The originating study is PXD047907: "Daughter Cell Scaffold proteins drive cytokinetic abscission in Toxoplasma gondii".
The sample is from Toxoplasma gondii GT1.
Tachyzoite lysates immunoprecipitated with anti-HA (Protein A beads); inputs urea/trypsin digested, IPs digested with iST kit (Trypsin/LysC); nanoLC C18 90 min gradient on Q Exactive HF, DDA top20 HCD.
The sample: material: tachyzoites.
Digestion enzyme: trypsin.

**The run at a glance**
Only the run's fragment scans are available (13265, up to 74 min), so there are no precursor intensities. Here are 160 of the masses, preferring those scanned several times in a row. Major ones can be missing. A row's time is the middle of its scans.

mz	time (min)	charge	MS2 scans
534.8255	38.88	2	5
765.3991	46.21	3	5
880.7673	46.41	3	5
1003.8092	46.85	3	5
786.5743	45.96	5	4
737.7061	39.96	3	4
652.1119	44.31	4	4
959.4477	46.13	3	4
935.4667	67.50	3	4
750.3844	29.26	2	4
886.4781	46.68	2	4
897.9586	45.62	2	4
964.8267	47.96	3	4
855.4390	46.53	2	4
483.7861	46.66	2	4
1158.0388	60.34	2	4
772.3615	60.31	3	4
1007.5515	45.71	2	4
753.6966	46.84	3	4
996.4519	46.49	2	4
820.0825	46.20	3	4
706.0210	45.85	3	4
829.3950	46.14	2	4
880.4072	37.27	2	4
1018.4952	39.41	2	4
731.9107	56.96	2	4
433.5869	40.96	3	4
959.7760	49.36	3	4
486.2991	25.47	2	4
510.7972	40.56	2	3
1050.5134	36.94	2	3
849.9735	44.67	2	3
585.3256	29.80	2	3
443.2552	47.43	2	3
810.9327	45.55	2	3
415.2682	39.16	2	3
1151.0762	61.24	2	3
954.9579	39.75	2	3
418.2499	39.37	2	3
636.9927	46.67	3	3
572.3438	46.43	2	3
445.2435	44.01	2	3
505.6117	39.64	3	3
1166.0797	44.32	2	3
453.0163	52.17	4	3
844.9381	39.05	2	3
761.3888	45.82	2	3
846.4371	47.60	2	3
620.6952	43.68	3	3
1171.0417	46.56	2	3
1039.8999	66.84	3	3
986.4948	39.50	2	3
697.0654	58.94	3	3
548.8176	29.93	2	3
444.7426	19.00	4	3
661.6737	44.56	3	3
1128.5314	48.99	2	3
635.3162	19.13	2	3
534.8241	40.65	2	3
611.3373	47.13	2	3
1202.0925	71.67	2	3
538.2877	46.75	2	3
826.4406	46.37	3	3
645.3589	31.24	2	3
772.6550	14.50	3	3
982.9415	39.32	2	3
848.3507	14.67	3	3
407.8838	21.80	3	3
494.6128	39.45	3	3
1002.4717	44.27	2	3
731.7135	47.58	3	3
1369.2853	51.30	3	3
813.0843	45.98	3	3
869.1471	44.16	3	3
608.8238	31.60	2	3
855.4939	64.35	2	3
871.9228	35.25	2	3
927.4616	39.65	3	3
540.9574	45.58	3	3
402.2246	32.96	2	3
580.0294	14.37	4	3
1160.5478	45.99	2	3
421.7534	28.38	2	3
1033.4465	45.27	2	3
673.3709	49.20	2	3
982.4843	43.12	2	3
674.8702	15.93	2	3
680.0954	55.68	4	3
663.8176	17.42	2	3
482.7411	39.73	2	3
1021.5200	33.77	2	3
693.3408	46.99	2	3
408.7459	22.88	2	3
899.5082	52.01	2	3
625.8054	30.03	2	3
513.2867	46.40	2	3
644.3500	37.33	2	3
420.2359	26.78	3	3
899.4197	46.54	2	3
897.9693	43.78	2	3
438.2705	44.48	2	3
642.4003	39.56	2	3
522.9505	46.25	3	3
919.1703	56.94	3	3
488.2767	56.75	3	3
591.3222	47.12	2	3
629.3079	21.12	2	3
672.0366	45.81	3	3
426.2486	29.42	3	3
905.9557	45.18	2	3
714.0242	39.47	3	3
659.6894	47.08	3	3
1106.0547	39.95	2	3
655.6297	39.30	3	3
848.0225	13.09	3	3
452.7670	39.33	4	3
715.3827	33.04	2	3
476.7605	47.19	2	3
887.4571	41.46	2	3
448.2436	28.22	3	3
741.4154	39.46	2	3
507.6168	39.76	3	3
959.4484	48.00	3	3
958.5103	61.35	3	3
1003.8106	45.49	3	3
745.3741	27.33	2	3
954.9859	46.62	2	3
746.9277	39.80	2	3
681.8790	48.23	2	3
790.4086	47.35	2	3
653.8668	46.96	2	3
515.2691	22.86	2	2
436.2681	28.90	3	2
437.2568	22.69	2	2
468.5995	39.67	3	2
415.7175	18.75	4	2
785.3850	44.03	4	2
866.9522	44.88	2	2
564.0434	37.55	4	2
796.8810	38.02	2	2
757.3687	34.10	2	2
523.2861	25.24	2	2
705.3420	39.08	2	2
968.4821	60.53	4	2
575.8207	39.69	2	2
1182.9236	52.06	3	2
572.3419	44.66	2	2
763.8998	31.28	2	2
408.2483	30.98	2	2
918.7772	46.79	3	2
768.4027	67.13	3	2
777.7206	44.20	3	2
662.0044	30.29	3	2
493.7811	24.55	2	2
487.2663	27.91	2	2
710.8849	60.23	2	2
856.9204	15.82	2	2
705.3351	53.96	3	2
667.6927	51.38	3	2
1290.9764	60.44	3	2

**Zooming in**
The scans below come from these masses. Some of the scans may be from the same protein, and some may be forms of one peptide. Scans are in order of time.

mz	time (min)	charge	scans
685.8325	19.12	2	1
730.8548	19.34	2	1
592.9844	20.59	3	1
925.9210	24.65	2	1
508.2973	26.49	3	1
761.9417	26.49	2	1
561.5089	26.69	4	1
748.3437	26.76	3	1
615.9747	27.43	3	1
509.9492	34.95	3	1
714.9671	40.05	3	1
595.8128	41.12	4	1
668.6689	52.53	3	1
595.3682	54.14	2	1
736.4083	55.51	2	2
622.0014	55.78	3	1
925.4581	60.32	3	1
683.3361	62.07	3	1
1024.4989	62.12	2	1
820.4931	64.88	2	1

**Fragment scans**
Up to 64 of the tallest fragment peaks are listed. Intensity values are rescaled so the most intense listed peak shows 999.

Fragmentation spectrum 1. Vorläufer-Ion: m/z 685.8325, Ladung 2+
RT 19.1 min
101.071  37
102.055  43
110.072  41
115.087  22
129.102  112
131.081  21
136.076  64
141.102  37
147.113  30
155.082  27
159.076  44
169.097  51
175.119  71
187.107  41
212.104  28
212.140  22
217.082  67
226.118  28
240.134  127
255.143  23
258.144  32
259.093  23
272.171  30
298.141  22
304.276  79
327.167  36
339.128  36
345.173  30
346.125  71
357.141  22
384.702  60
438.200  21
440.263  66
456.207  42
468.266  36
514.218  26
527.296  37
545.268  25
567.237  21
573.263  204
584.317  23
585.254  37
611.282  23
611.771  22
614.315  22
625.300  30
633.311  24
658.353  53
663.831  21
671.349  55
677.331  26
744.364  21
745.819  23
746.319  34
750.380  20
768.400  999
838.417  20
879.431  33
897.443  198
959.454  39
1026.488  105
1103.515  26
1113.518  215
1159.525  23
Putative peptide: ASVSEEPGSSPAPR (99%)
Peak labels: 102.055 = imm. E, 131.081 = a(2), 141.102 = int PA-CO, 155.082 = int PG, 159.076 = b(2), 169.097 = int PA, 175.119 = y(1), 187.107 = int SV, 217.082 = int SE, 240.134 = b(3)-H2O, 255.143 = y(2)-NH3, 258.144 = b(3), 259.093 = int EE, 272.171 = y(2), 327.167 = b(4)-H2O, 345.173 = b(4), 346.125 = int SEE, 384.702 = y(8)++, 440.263 = y(4), 456.207 = b(5)-H2O, 527.296 = y(5), 585.254 = b(6)-H2O, 614.315 = y(6), 671.349 = y(7), 677.331 = p-NH3++, 750.380 = y(8)-H2O, 768.400 = y(8), 879.431 = y(9)-H2O, 897.443 = y(9), 1026.488 = y(10), 1113.518 = y(11)

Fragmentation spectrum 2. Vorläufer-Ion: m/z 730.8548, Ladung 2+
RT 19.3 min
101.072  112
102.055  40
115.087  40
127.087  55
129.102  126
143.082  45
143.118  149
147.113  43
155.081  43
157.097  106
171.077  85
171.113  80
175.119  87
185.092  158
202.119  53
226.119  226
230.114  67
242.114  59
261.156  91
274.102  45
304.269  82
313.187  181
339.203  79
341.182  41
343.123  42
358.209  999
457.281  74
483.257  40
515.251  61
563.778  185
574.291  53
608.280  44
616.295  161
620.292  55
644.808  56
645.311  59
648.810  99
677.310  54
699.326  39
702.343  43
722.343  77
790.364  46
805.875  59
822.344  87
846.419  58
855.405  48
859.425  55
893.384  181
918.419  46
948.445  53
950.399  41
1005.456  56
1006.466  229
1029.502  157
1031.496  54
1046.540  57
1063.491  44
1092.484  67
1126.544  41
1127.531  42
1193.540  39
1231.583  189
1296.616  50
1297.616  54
Putative peptide: GPLTSSSEGAPSSQR (90%)
Peak labels: 101.072 = imm. Q, 102.055 = imm. E, 127.087 = a(2), 155.081 = b(2), 175.119 = y(1), 574.291 = y(5), 644.808 = y(13)-H2O++, 645.311 = y(13)-NH3++, 702.343 = y(7), 722.343 = p-NH3++, 918.419 = y(9), 1005.456 = y(10), 1092.484 = y(11), 1193.540 = y(12)

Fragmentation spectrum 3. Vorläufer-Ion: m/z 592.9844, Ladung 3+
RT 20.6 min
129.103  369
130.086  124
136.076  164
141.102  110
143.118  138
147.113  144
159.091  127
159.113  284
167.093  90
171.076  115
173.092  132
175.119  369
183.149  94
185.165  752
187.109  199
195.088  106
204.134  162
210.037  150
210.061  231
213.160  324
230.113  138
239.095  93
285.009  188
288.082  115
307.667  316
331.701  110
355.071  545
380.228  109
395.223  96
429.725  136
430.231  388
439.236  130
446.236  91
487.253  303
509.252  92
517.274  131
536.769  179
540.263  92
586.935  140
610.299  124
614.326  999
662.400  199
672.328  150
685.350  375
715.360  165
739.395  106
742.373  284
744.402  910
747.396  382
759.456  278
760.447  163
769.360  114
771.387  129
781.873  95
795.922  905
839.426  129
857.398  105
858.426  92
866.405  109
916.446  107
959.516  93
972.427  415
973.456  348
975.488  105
Putative peptide: VSPPRPVQNSTPAAAER (99%)
Peak labels: 159.113 = a(2), 175.119 = y(1), 187.109 = b(2), 307.667 = y(6)++, 446.236 = y(4), 517.274 = y(5), 614.326 = y(6), 747.396 = y(14)++, 795.922 = y(15)++, 916.446 = y(9)

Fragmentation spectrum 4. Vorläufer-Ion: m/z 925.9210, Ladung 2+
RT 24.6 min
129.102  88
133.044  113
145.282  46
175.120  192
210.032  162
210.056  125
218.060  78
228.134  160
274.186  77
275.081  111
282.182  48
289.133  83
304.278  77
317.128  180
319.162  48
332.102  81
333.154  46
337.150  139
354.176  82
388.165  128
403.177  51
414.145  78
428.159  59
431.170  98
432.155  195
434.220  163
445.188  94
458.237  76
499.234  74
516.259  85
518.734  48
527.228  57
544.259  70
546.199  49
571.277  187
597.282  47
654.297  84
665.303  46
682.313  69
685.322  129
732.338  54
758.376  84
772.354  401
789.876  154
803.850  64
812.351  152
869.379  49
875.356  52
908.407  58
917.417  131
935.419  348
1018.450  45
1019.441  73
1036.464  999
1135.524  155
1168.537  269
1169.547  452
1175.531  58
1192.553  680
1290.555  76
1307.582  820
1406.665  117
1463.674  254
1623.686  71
Putative peptide: LNC[Carbamidomethyl]GVDGVTYSNHC[Carbamidomethyl]VR (99%)
Peak labels: 133.044 = imm. C(cam), 175.120 = y(1), 218.060 = int C[Carbamidomethyl]G, 228.134 = b(2), 274.186 = y(2), 275.081 = int NC[Carbamidomethyl], 317.128 = int C[Carbamidomethyl]GV, 332.102 = int NC[Carbamidomethyl]G, 388.165 = b(3), 428.159 = b(4)-NH3, 431.170 = int NC[Carbamidomethyl]GV, 432.155 = int C[Carbamidomethyl]GVD, 434.220 = y(3), 445.188 = b(4), 516.259 = a(5), 518.734 = y(8)++, 527.228 = b(5)-NH3, 544.259 = b(5), 571.277 = y(4), 654.297 = y(11)++, 685.322 = y(5), 732.338 = y(13)++, 772.354 = y(6), 803.850 = y(14)-NH3++, 812.351 = y(14)++, 869.379 = y(15)++, 917.417 = p-NH3++, 935.419 = y(7), 1018.450 = y(8)-H2O, 1019.441 = y(8)-NH3, 1036.464 = y(8), 1135.524 = y(9), 1175.531 = y(10)-NH3, 1192.553 = y(10), 1290.555 = y(11)-NH3, 1307.582 = y(11), 1406.665 = y(12), 1463.674 = y(13), 1623.686 = y(14)

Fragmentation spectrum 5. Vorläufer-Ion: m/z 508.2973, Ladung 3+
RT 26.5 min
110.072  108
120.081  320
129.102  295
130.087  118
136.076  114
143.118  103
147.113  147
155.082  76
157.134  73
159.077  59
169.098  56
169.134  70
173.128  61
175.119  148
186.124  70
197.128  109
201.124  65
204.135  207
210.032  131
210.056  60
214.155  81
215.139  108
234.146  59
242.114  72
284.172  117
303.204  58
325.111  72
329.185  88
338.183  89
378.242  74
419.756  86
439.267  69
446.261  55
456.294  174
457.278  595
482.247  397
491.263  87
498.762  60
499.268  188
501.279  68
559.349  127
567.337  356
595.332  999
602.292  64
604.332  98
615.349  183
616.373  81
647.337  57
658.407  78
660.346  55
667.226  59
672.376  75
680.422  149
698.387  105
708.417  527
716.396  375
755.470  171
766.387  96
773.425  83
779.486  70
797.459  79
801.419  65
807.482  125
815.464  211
Putative peptide: NRPNILVTGTPGVGK (99%)
Peak labels: 129.102 = y(1)-H2O, 130.087 = y(1)-NH3, 147.113 = y(1), 155.082 = int PG, 159.077 = int TG, 173.128 = int VT-CO, 186.124 = y(2)-H2O, 201.124 = int VT, 204.135 = y(2), 303.204 = y(3), 446.261 = b(8)-NH3++, 457.278 = y(5), 482.247 = b(4), 567.337 = a(5), 595.332 = b(5), 615.349 = y(7), 680.422 = a(6), 698.387 = y(8)-H2O, 708.417 = b(6), 716.396 = y(8), 779.486 = a(7), 797.459 = y(9)-H2O, 807.482 = b(7), 815.464 = y(9)

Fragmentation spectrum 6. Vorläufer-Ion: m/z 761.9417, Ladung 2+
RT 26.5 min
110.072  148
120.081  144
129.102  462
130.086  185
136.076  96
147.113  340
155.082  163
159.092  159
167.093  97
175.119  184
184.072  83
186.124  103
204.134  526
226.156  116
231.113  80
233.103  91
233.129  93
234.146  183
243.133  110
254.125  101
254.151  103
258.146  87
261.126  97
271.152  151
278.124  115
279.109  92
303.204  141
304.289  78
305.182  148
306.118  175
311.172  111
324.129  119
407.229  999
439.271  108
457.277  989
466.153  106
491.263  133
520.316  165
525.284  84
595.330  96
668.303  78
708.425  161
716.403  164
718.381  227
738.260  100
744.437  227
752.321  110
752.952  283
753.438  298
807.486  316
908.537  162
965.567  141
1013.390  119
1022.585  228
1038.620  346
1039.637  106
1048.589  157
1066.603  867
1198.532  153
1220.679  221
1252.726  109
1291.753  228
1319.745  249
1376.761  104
The same neutral mass as scan 5, in a different charge state and at about the same time. Recurring here: that scan's b(5), b(6), b(7), y(1), y(2), y(3), y(5) and y(8).
Putative peptide: NRPNILVTGTPGVGK (99%)
Peak labels: 129.102 = y(1)-H2O, 130.086 = y(1)-NH3, 147.113 = y(1), 155.082 = int PG, 186.124 = y(2)-H2O, 204.134 = y(2), 254.125 = b(2)-NH3, 254.151 = int PGV, 258.146 = int VTG, 271.152 = b(2), 303.204 = y(3), 311.172 = int PGVG, 457.277 = y(5), 525.284 = b(10)-NH3++, 595.330 = b(5), 708.425 = b(6), 716.403 = y(8), 753.438 = p-NH3++, 807.486 = b(7), 908.537 = b(8), 965.567 = b(9), 1048.589 = b(10)-H2O, 1066.603 = b(10), 1220.679 = b(12), 1252.726 = y(13), 1291.753 = a(13), 1319.745 = b(13), 1376.761 = b(14)

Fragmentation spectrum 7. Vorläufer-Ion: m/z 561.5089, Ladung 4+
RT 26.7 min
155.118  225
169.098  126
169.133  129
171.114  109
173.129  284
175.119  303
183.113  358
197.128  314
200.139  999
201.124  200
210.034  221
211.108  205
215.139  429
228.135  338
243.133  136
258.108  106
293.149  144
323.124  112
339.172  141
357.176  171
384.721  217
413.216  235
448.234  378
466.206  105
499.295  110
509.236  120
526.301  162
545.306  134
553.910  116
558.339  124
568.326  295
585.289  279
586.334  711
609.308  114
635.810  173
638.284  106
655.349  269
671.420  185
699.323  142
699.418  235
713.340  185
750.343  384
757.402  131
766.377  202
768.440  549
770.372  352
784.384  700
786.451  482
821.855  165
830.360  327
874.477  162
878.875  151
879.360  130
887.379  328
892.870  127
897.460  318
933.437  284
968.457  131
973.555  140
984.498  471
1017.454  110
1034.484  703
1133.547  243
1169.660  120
Putative peptide: NLELNC[Carbamidomethyl]GGDHVTYANHC[Carbamidomethyl]IR (99%)
Peak labels: 173.129 = int VT-CO, 175.119 = y(1), 183.113 = int VT-H2O, 200.139 = a(2), 201.124 = int VT, 211.108 = b(2)-NH3, 215.139 = int LE-CO, 228.135 = b(2), 243.133 = int LE, 293.149 = y(4)++, 357.176 = b(3), 448.234 = y(3), 509.236 = y(8)-NH3++, 553.910 = y(14)+++, 585.289 = y(4), 635.810 = y(10)++, 750.343 = y(13)++, 770.372 = y(6), 821.855 = y(14)-NH3++, 830.360 = y(14)++, 878.875 = y(15)-NH3++, 887.379 = y(15)++, 933.437 = y(7), 1017.454 = y(8)-NH3, 1034.484 = y(8), 1133.547 = y(9)

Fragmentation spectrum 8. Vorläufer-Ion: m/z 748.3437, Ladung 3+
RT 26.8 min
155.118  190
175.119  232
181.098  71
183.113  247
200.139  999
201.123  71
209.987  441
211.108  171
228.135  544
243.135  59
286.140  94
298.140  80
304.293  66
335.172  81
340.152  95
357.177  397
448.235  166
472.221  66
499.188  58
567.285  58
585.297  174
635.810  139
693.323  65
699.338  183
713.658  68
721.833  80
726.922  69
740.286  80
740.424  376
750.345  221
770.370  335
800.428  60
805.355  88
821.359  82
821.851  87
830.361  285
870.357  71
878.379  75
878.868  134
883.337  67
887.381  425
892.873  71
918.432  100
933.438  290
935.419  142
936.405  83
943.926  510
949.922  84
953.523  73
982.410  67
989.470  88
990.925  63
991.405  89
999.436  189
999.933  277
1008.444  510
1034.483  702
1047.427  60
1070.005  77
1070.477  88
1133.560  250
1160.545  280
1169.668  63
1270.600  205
Same neutral mass as scan 7, in a different charge state and at about the same time. The peaks in common include that scan's y(6), y(7), y(8), y(9), y(10)++, y(13)++, y(14)++ and y(15)++.
Putative peptide: NLELNC[Carbamidomethyl]GGDHVTYANHC[Carbamidomethyl]IR (99%)
Peak labels: 175.119 = y(1), 183.113 = int VT-H2O, 200.139 = a(2), 201.123 = int VT, 211.108 = b(2)-NH3, 228.135 = b(2), 243.135 = int LE, 340.152 = b(3)-NH3, 357.177 = b(3), 448.235 = y(3), 567.285 = y(9)++, 585.297 = y(4), 635.810 = y(10)++, 693.323 = y(11)++, 699.338 = y(5), 721.833 = y(12)++, 750.345 = y(13)++, 770.370 = y(6), 821.359 = b(15)-NH3++, 821.851 = y(14)-NH3++, 830.361 = y(14)++, 878.379 = y(15)-H2O++, 878.868 = y(15)-NH3++, 887.381 = y(15)++, 933.438 = y(7), 935.419 = y(16)-NH3++, 943.926 = y(16)++, 999.436 = y(17)-H2O++, 999.933 = y(17)-NH3++, 1008.444 = y(17)++, 1034.483 = y(8), 1133.560 = y(9), 1270.600 = y(10)

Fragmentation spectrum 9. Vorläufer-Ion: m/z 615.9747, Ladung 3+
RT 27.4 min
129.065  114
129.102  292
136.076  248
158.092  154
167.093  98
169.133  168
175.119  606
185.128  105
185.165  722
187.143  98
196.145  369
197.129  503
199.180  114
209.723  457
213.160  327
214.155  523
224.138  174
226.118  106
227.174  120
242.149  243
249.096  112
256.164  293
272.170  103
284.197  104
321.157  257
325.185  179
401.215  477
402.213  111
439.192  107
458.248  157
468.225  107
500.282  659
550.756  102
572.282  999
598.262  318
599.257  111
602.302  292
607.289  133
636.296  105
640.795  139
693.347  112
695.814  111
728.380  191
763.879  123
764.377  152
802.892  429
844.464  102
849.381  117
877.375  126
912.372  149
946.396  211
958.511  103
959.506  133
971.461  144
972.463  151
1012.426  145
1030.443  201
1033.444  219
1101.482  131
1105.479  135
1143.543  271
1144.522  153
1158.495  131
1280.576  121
Putative peptide: QLPVQHGDNEIDVPER (99%)
Peak labels: 158.092 = y(1)-NH3, 175.119 = y(1), 214.155 = a(2), 224.138 = b(2)-H2O, 242.149 = b(2), 325.185 = int PVQ, 401.215 = y(3), 500.282 = y(4), 550.756 = b(10)-H2O++, 640.795 = y(11)++, 695.814 = y(12)-H2O++, 728.380 = y(6), 802.892 = y(14)++, 971.461 = y(8), 972.463 = b(9)-NH3, 1101.482 = b(10)-NH3, 1143.543 = y(10), 1280.576 = y(11)

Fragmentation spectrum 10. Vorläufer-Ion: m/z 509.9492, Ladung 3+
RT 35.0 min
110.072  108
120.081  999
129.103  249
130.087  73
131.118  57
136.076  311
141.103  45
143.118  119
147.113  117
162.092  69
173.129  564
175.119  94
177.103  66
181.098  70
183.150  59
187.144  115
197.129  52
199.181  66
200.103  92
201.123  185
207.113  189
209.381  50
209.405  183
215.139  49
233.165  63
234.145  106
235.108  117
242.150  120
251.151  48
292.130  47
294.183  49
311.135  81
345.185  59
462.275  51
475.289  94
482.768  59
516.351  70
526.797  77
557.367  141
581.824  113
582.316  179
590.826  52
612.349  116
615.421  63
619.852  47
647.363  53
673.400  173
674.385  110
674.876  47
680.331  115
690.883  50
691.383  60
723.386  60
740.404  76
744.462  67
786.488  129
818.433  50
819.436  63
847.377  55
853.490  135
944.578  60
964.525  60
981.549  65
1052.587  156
Putative peptide: FSIQAQLQHLQSK (99%)
Peak labels: 110.072 = imm. H, 120.081 = imm. F, 129.103 = y(1)-H2O, 130.087 = y(1)-NH3, 147.113 = y(1), 200.103 = int QA, 207.113 = a(2), 234.145 = y(2), 235.108 = b(2), 242.150 = int IQ, 251.151 = int HL, 475.289 = y(4), 482.768 = y(8)-NH3++, 526.797 = y(9)++, 581.824 = y(10)-H2O++, 582.316 = y(10)-NH3++, 590.826 = y(10)++, 612.349 = y(5), 647.363 = y(11)++, 690.883 = y(12)++, 691.383 = y(12)++ 13C, 723.386 = y(6)-NH3, 740.404 = y(6), 853.490 = y(7), 964.525 = y(8)-NH3, 981.549 = y(8), 1052.587 = y(9)
Probably mixed in: SLAETHLQPLTVEVAGLKK (4+), giving 201.123 = b(2), 516.351 = y(5), 615.421 = y(6), 744.462 = y(7), 944.578 = y(9)

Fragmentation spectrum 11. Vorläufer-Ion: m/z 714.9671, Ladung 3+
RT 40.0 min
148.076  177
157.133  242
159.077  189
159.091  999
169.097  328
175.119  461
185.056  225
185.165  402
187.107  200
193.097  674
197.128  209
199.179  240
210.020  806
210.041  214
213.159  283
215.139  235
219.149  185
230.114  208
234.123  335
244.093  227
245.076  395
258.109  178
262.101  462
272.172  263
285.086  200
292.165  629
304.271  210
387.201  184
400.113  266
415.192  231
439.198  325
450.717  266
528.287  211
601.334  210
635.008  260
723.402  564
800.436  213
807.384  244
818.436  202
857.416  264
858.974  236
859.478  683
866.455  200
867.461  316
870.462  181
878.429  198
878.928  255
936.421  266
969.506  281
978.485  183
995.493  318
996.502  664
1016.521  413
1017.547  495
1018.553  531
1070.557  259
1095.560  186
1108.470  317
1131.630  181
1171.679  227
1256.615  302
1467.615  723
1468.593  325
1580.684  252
Putative peptide: LLHEGPC[Carbamidomethyl]EGDTEEIWDDQ (90%)
Peak labels: 159.091 = imm. W, 199.179 = a(2), 244.093 = y(2)-H2O, 245.076 = y(2)-NH3, 262.101 = y(2), 807.384 = b(7), 936.421 = b(8), 1108.470 = b(10), 1467.615 = b(13), 1580.684 = b(14)

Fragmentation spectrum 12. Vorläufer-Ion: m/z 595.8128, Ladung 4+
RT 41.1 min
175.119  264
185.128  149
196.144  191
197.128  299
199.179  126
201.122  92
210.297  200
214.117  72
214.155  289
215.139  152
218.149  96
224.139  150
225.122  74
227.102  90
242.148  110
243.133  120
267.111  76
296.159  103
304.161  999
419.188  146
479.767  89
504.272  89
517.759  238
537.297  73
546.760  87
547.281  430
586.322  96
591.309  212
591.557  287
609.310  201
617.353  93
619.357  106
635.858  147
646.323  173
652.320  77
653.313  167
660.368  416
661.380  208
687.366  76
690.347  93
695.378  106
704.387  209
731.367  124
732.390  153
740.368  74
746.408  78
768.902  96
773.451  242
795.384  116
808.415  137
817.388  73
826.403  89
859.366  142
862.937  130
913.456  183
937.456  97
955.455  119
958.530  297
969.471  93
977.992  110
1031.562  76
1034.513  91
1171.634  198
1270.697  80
Putative peptide: QLALETGMEHVNVGQLIKDER (99%)
Peak labels: 175.119 = y(1), 185.128 = int LA, 214.117 = int VN, 214.155 = a(2), 215.139 = int LE-CO, 224.139 = b(2)-H2O, 225.122 = b(2)-NH3, 242.148 = b(2), 243.133 = int LE, 296.159 = b(3)-NH3, 304.161 = y(2), 419.188 = y(3), 479.767 = y(8)++, 537.297 = b(5)-H2O, 546.760 = b(10)-H2O++, 547.281 = y(4), 586.322 = y(10)++, 591.309 = p-H2O++++, 591.557 = p-NH3++++, 609.310 = y(16)+++, 635.858 = y(11)++, 652.320 = y(17)+++, 653.313 = b(12)-H2O++, 660.368 = y(5), 695.378 = b(7)-H2O, 704.387 = y(12)++, 731.367 = b(14)-H2O++, 740.368 = b(14)++, 768.902 = y(13)++, 773.451 = y(6), 795.384 = b(15)-H2O++, 826.403 = b(8)-H2O, 862.937 = y(15)++, 913.456 = y(16)++, 955.455 = b(9)-H2O, 958.530 = y(8), 969.471 = y(17)-NH3++, 977.992 = y(17)++, 1034.513 = y(18)++, 1171.634 = y(10), 1270.697 = y(11)

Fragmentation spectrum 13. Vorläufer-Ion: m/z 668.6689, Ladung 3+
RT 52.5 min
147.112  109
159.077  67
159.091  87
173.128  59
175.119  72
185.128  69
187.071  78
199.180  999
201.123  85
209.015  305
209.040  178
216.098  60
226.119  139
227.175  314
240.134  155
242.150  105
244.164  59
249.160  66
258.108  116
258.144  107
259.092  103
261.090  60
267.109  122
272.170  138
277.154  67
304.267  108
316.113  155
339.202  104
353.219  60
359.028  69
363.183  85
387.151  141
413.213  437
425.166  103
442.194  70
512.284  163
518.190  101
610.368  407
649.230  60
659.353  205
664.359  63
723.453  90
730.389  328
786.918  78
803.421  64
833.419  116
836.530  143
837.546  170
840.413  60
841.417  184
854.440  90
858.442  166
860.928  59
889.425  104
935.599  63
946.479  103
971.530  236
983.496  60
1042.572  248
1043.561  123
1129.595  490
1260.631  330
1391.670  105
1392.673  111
Putative peptide: IIAGEEMMSALQAFVHEK (99%)
Peak labels: 147.112 = y(1), 159.077 = int SA, 185.128 = int IA, 187.071 = int GE, 199.180 = a(2), 227.175 = b(2), 242.150 = int LQ, 258.108 = int AGE, 258.144 = y(2)-H2O, 259.092 = int EE, 261.090 = int EM, 267.109 = int HE, 316.113 = int GEE, 387.151 = int AGEE, 413.213 = y(3), 512.284 = y(4), 659.353 = y(5), 730.389 = y(6), 841.417 = y(7)-NH3, 858.442 = y(7), 889.425 = y(16)++, 971.530 = y(8), 1042.572 = y(9), 1129.595 = y(10), 1260.631 = y(11), 1391.670 = y(12), 1392.673 = y(12) 13C

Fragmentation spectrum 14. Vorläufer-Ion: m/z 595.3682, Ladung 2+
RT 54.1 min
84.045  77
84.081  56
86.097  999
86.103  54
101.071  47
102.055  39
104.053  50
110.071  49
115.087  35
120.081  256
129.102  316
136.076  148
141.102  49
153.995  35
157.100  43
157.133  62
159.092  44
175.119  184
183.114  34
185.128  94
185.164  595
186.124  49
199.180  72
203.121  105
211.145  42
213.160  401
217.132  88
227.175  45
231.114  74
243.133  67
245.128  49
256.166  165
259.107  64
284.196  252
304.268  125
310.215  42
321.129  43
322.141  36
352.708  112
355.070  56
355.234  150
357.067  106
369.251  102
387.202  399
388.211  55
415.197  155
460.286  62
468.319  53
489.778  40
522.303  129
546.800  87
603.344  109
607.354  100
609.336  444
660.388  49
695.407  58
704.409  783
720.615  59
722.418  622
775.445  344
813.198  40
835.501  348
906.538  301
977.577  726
Putative peptide: VLAALLSSFLR (99%)
Peak labels: 86.097 = imm. L/I, 120.081 = imm. F, 157.133 = int LA-CO, 175.119 = y(1), 185.128 = int LA, 185.164 = a(2), 199.180 = int LL-CO, 213.160 = b(2), 227.175 = int LL, 256.166 = int LAA, 284.196 = b(3), 322.141 = int SSF, 352.708 = y(6)-H2O++, 355.234 = b(4), 369.251 = int LAAL, 468.319 = b(5), 522.303 = y(4), 609.336 = y(5), 704.409 = y(6)-H2O, 722.418 = y(6), 835.501 = y(7), 906.538 = y(8), 977.577 = y(9)

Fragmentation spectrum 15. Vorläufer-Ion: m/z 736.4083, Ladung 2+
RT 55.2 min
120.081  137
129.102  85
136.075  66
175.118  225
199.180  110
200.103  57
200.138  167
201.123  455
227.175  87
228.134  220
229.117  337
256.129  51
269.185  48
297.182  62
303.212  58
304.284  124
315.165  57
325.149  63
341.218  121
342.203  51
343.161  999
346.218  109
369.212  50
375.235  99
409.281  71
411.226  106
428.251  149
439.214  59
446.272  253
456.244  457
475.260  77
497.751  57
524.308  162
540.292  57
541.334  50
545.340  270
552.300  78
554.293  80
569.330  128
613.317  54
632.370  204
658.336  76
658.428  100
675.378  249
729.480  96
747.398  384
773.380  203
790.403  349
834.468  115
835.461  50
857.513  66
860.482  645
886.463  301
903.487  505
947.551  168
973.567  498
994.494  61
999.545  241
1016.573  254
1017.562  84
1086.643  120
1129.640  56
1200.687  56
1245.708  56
Putative peptide: not identified
Several fragments fit a peptide of similar m/z: LIAQVISSLTASLR (2+), giving 175.118 = y(1), 227.175 = b(2), 375.235 = y(3), 446.272 = y(4), 834.468 = y(8), 947.551 = y(9), 1245.708 = y(12)

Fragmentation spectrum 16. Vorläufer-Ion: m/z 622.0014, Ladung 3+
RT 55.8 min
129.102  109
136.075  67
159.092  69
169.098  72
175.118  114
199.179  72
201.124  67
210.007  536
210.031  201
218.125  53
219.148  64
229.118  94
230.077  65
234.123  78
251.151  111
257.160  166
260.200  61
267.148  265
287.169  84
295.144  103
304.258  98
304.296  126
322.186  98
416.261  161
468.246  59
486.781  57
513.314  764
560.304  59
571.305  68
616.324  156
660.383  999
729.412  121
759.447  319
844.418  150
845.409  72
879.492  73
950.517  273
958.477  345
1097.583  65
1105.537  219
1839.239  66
Putative peptide: LHAFFLDNFVFPALGR (99%)
Peak labels: 169.098 = int PA, 175.118 = y(1), 201.124 = int LD-CO, 229.118 = int LD, 230.077 = int DN, 251.151 = b(2), 257.160 = y(5)++, 267.148 = int FF-CO, 295.144 = int FF, 322.186 = b(3), 416.261 = y(4), 513.314 = y(5), 616.324 = b(5), 660.383 = y(6), 729.412 = b(6), 759.447 = y(7), 958.477 = b(8), 1105.537 = b(9)

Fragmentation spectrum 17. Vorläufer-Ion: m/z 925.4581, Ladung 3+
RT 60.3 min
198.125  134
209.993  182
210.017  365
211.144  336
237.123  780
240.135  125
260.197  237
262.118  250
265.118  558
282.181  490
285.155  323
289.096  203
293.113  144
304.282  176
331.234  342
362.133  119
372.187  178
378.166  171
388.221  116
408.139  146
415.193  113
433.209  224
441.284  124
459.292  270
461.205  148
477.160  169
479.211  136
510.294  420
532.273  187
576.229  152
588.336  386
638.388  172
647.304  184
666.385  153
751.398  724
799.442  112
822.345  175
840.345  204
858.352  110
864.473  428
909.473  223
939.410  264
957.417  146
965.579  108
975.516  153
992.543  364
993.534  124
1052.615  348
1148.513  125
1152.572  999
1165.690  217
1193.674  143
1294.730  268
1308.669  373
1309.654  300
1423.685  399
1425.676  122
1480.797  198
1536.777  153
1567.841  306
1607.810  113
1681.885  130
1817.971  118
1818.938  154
Putative peptide: TYVDYESVPLALDGVC[Carbamidomethyl]QLYEQALK (99%)
Peak labels: 211.144 = int PL, 237.123 = a(2), 260.197 = y(2), 265.118 = b(2), 282.181 = int PLA, 289.096 = int C[Carbamidomethyl]Q, 293.113 = int YE, 331.234 = y(3), 378.166 = int YVD, 408.139 = int DYE, 441.284 = y(4)-H2O, 459.292 = y(4), 461.205 = b(4)-H2O, 479.211 = b(4), 510.294 = int PLALD, 588.336 = y(5), 751.398 = y(6), 840.345 = b(7)-H2O, 858.352 = b(7), 864.473 = y(7), 909.473 = y(16)++, 939.410 = b(8)-H2O, 957.417 = b(8), 975.516 = y(8)-NH3, 992.543 = y(8), 993.534 = y(18)-H2O++, 1152.572 = y(9), 1308.669 = y(11), 1423.685 = y(12), 1536.777 = y(13), 1607.810 = y(14)

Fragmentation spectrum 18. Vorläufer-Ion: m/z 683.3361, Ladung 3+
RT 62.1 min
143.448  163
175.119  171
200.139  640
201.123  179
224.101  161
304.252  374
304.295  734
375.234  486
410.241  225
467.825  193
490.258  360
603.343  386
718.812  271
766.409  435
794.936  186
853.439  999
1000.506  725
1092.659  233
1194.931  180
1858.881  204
Putative peptide: NITYDVNDLFSYIDSLR (90%)
Peak labels: 175.119 = y(1), 200.139 = a(2), 201.123 = int SL, 375.234 = y(3), 490.258 = y(4), 603.343 = y(5), 766.409 = y(6), 853.439 = y(7), 1000.506 = y(8)

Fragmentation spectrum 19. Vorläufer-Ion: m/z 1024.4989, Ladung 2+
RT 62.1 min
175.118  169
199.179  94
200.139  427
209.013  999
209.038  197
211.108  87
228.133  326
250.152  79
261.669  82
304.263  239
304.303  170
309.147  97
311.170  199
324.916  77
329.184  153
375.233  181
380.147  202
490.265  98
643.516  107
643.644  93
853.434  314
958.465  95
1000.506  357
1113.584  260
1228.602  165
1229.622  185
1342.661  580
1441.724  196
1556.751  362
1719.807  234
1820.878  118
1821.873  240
Same neutral mass as scan 18, in a different charge state and at about the same time. Shared peaks include that scan's y(1), y(3), y(4), y(7) and y(8).
Putative peptide: NITYDVNDLFSYIDSLR (99%)
Peak labels: 175.118 = y(1), 200.139 = a(2), 211.108 = b(2)-NH3, 228.133 = b(2), 311.170 = b(3)-H2O, 329.184 = b(3), 375.233 = y(3), 490.265 = y(4), 853.434 = y(7), 958.465 = y(16)-H2O++, 1000.506 = y(8), 1113.584 = y(9), 1228.602 = y(10), 1342.661 = y(11), 1441.724 = y(12), 1556.751 = y(13), 1719.807 = y(14), 1820.878 = y(15), 1821.873 = y(15) 13C

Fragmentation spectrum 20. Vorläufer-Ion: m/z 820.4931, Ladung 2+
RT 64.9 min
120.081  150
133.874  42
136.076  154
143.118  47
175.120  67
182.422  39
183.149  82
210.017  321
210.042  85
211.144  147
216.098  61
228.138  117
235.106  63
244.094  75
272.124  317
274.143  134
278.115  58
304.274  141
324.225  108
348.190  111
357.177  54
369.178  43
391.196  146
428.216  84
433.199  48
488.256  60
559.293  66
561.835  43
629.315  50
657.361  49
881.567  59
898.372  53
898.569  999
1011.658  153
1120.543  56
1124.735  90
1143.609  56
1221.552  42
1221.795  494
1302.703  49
Putative peptide: VGDFPLLPLSLLLSR (90%)
Peak labels: 120.081 = imm. F, 175.120 = y(1), 183.149 = int PL-CO, 211.144 = int PL, 272.124 = b(3), 324.225 = int PLL, 898.569 = y(8), 1011.658 = y(9), 1124.735 = y(10), 1221.795 = y(11)

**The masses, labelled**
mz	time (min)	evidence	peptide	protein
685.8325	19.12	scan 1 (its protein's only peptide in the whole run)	ASVSEEPGSSPAPR	Serine/threonine-protein phosphatase (S7UHG2) (rests on one peptide)
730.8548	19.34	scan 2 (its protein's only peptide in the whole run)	GPLTSSSEGAPSSQR	PX domain-containing protein (S7W151) (rests on one peptide)
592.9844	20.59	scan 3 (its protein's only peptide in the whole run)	VSPPRPVQNSTPAAAER	Ubiquitin family protein (S7W6P9) (rests on one peptide)
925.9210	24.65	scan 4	LNC[Carbamidomethyl]GVDGVTYSNHC[Carbamidomethyl]VR	Protease inhibitor PI2 (A0A125YJP6)
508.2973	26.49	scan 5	NRPNILVTGTPGVGK	Adenylate kinase isoenzyme 6 homolog (A0A125YXY6)
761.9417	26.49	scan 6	NRPNILVTGTPGVGK	Adenylate kinase isoenzyme 6 homolog (A0A125YXY6)
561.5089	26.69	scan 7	NLELNC[Carbamidomethyl]GGDHVTYANHC[Carbamidomethyl]IR	Protease inhibitor PI2 (A0A125YJP6)
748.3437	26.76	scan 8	NLELNC[Carbamidomethyl]GGDHVTYANHC[Carbamidomethyl]IR	Protease inhibitor PI2 (A0A125YJP6)
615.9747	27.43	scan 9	QLPVQHGDNEIDVPER	Protease inhibitor PI2 (A0A125YJP6)
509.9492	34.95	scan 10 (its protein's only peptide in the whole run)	FSIQAQLQHLQSK	Splicing factor subunit (A0A125YHT4) (rests on one peptide)
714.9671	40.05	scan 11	LLHEGPC[Carbamidomethyl]EGDTEEIWDDQ	Protease inhibitor PI2 (A0A125YJP6)
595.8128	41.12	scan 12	QLALETGMEHVNVGQLIKDER	Adenylate kinase isoenzyme 6 homolog (A0A125YXY6)
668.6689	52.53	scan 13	IIAGEEMMSALQAFVHEK	glutaminase (A0A125YZ51)
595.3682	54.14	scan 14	VLAALLSSFLR	Uncharacterized protein (S7USY1)
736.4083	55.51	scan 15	unknown	-
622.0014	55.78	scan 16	LHAFFLDNFVFPALGR	glutaminase (A0A125YZ51)
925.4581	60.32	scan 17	TYVDYESVPLALDGVC[Carbamidomethyl]QLYEQALK	Enhancer of rudimentary homolog (A0A125YUB6)
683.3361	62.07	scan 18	NITYDVNDLFSYIDSLR	Enhancer of rudimentary homolog (A0A125YUB6)
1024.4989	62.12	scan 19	NITYDVNDLFSYIDSLR	Enhancer of rudimentary homolog (A0A125YUB6)
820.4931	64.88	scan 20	VGDFPLLPLSLLLSR	Uncharacterized protein (S7USY1)

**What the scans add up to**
- Scans 4, 7, 8, 9 and 11: 4 peptides of Protease inhibitor PI2 (TGGT1_208450, A0A125YJP6). These scans cover residues 35-53, 122-137, 248-263 and 301-318 of its 318 residues.
- Scans 5, 6 and 12: 2 peptides of Adenylate kinase isoenzyme 6 homolog (TGGT1_233400, A0A125YXY6). These scans cover residues 3-17 and 23-43 of its 170 residues.
- Scans 13 and 16: 2 peptides of glutaminase (TGGT1_281490, A0A125YZ51). These scans cover residues 63-80 and 217-232 of its 284 residues.
- Scans 14 and 20: 2 peptides of Uncharacterized protein (TGGT1_310300, S7USY1). These scans cover residues 190-204 and 683-693 of its 930 residues.
- Scans 17, 18 and 19: 2 peptides of Enhancer of rudimentary homolog (TGGT1_280750, A0A125YUB6). These scans cover residues 18-41 and 49-65 of its 101 residues.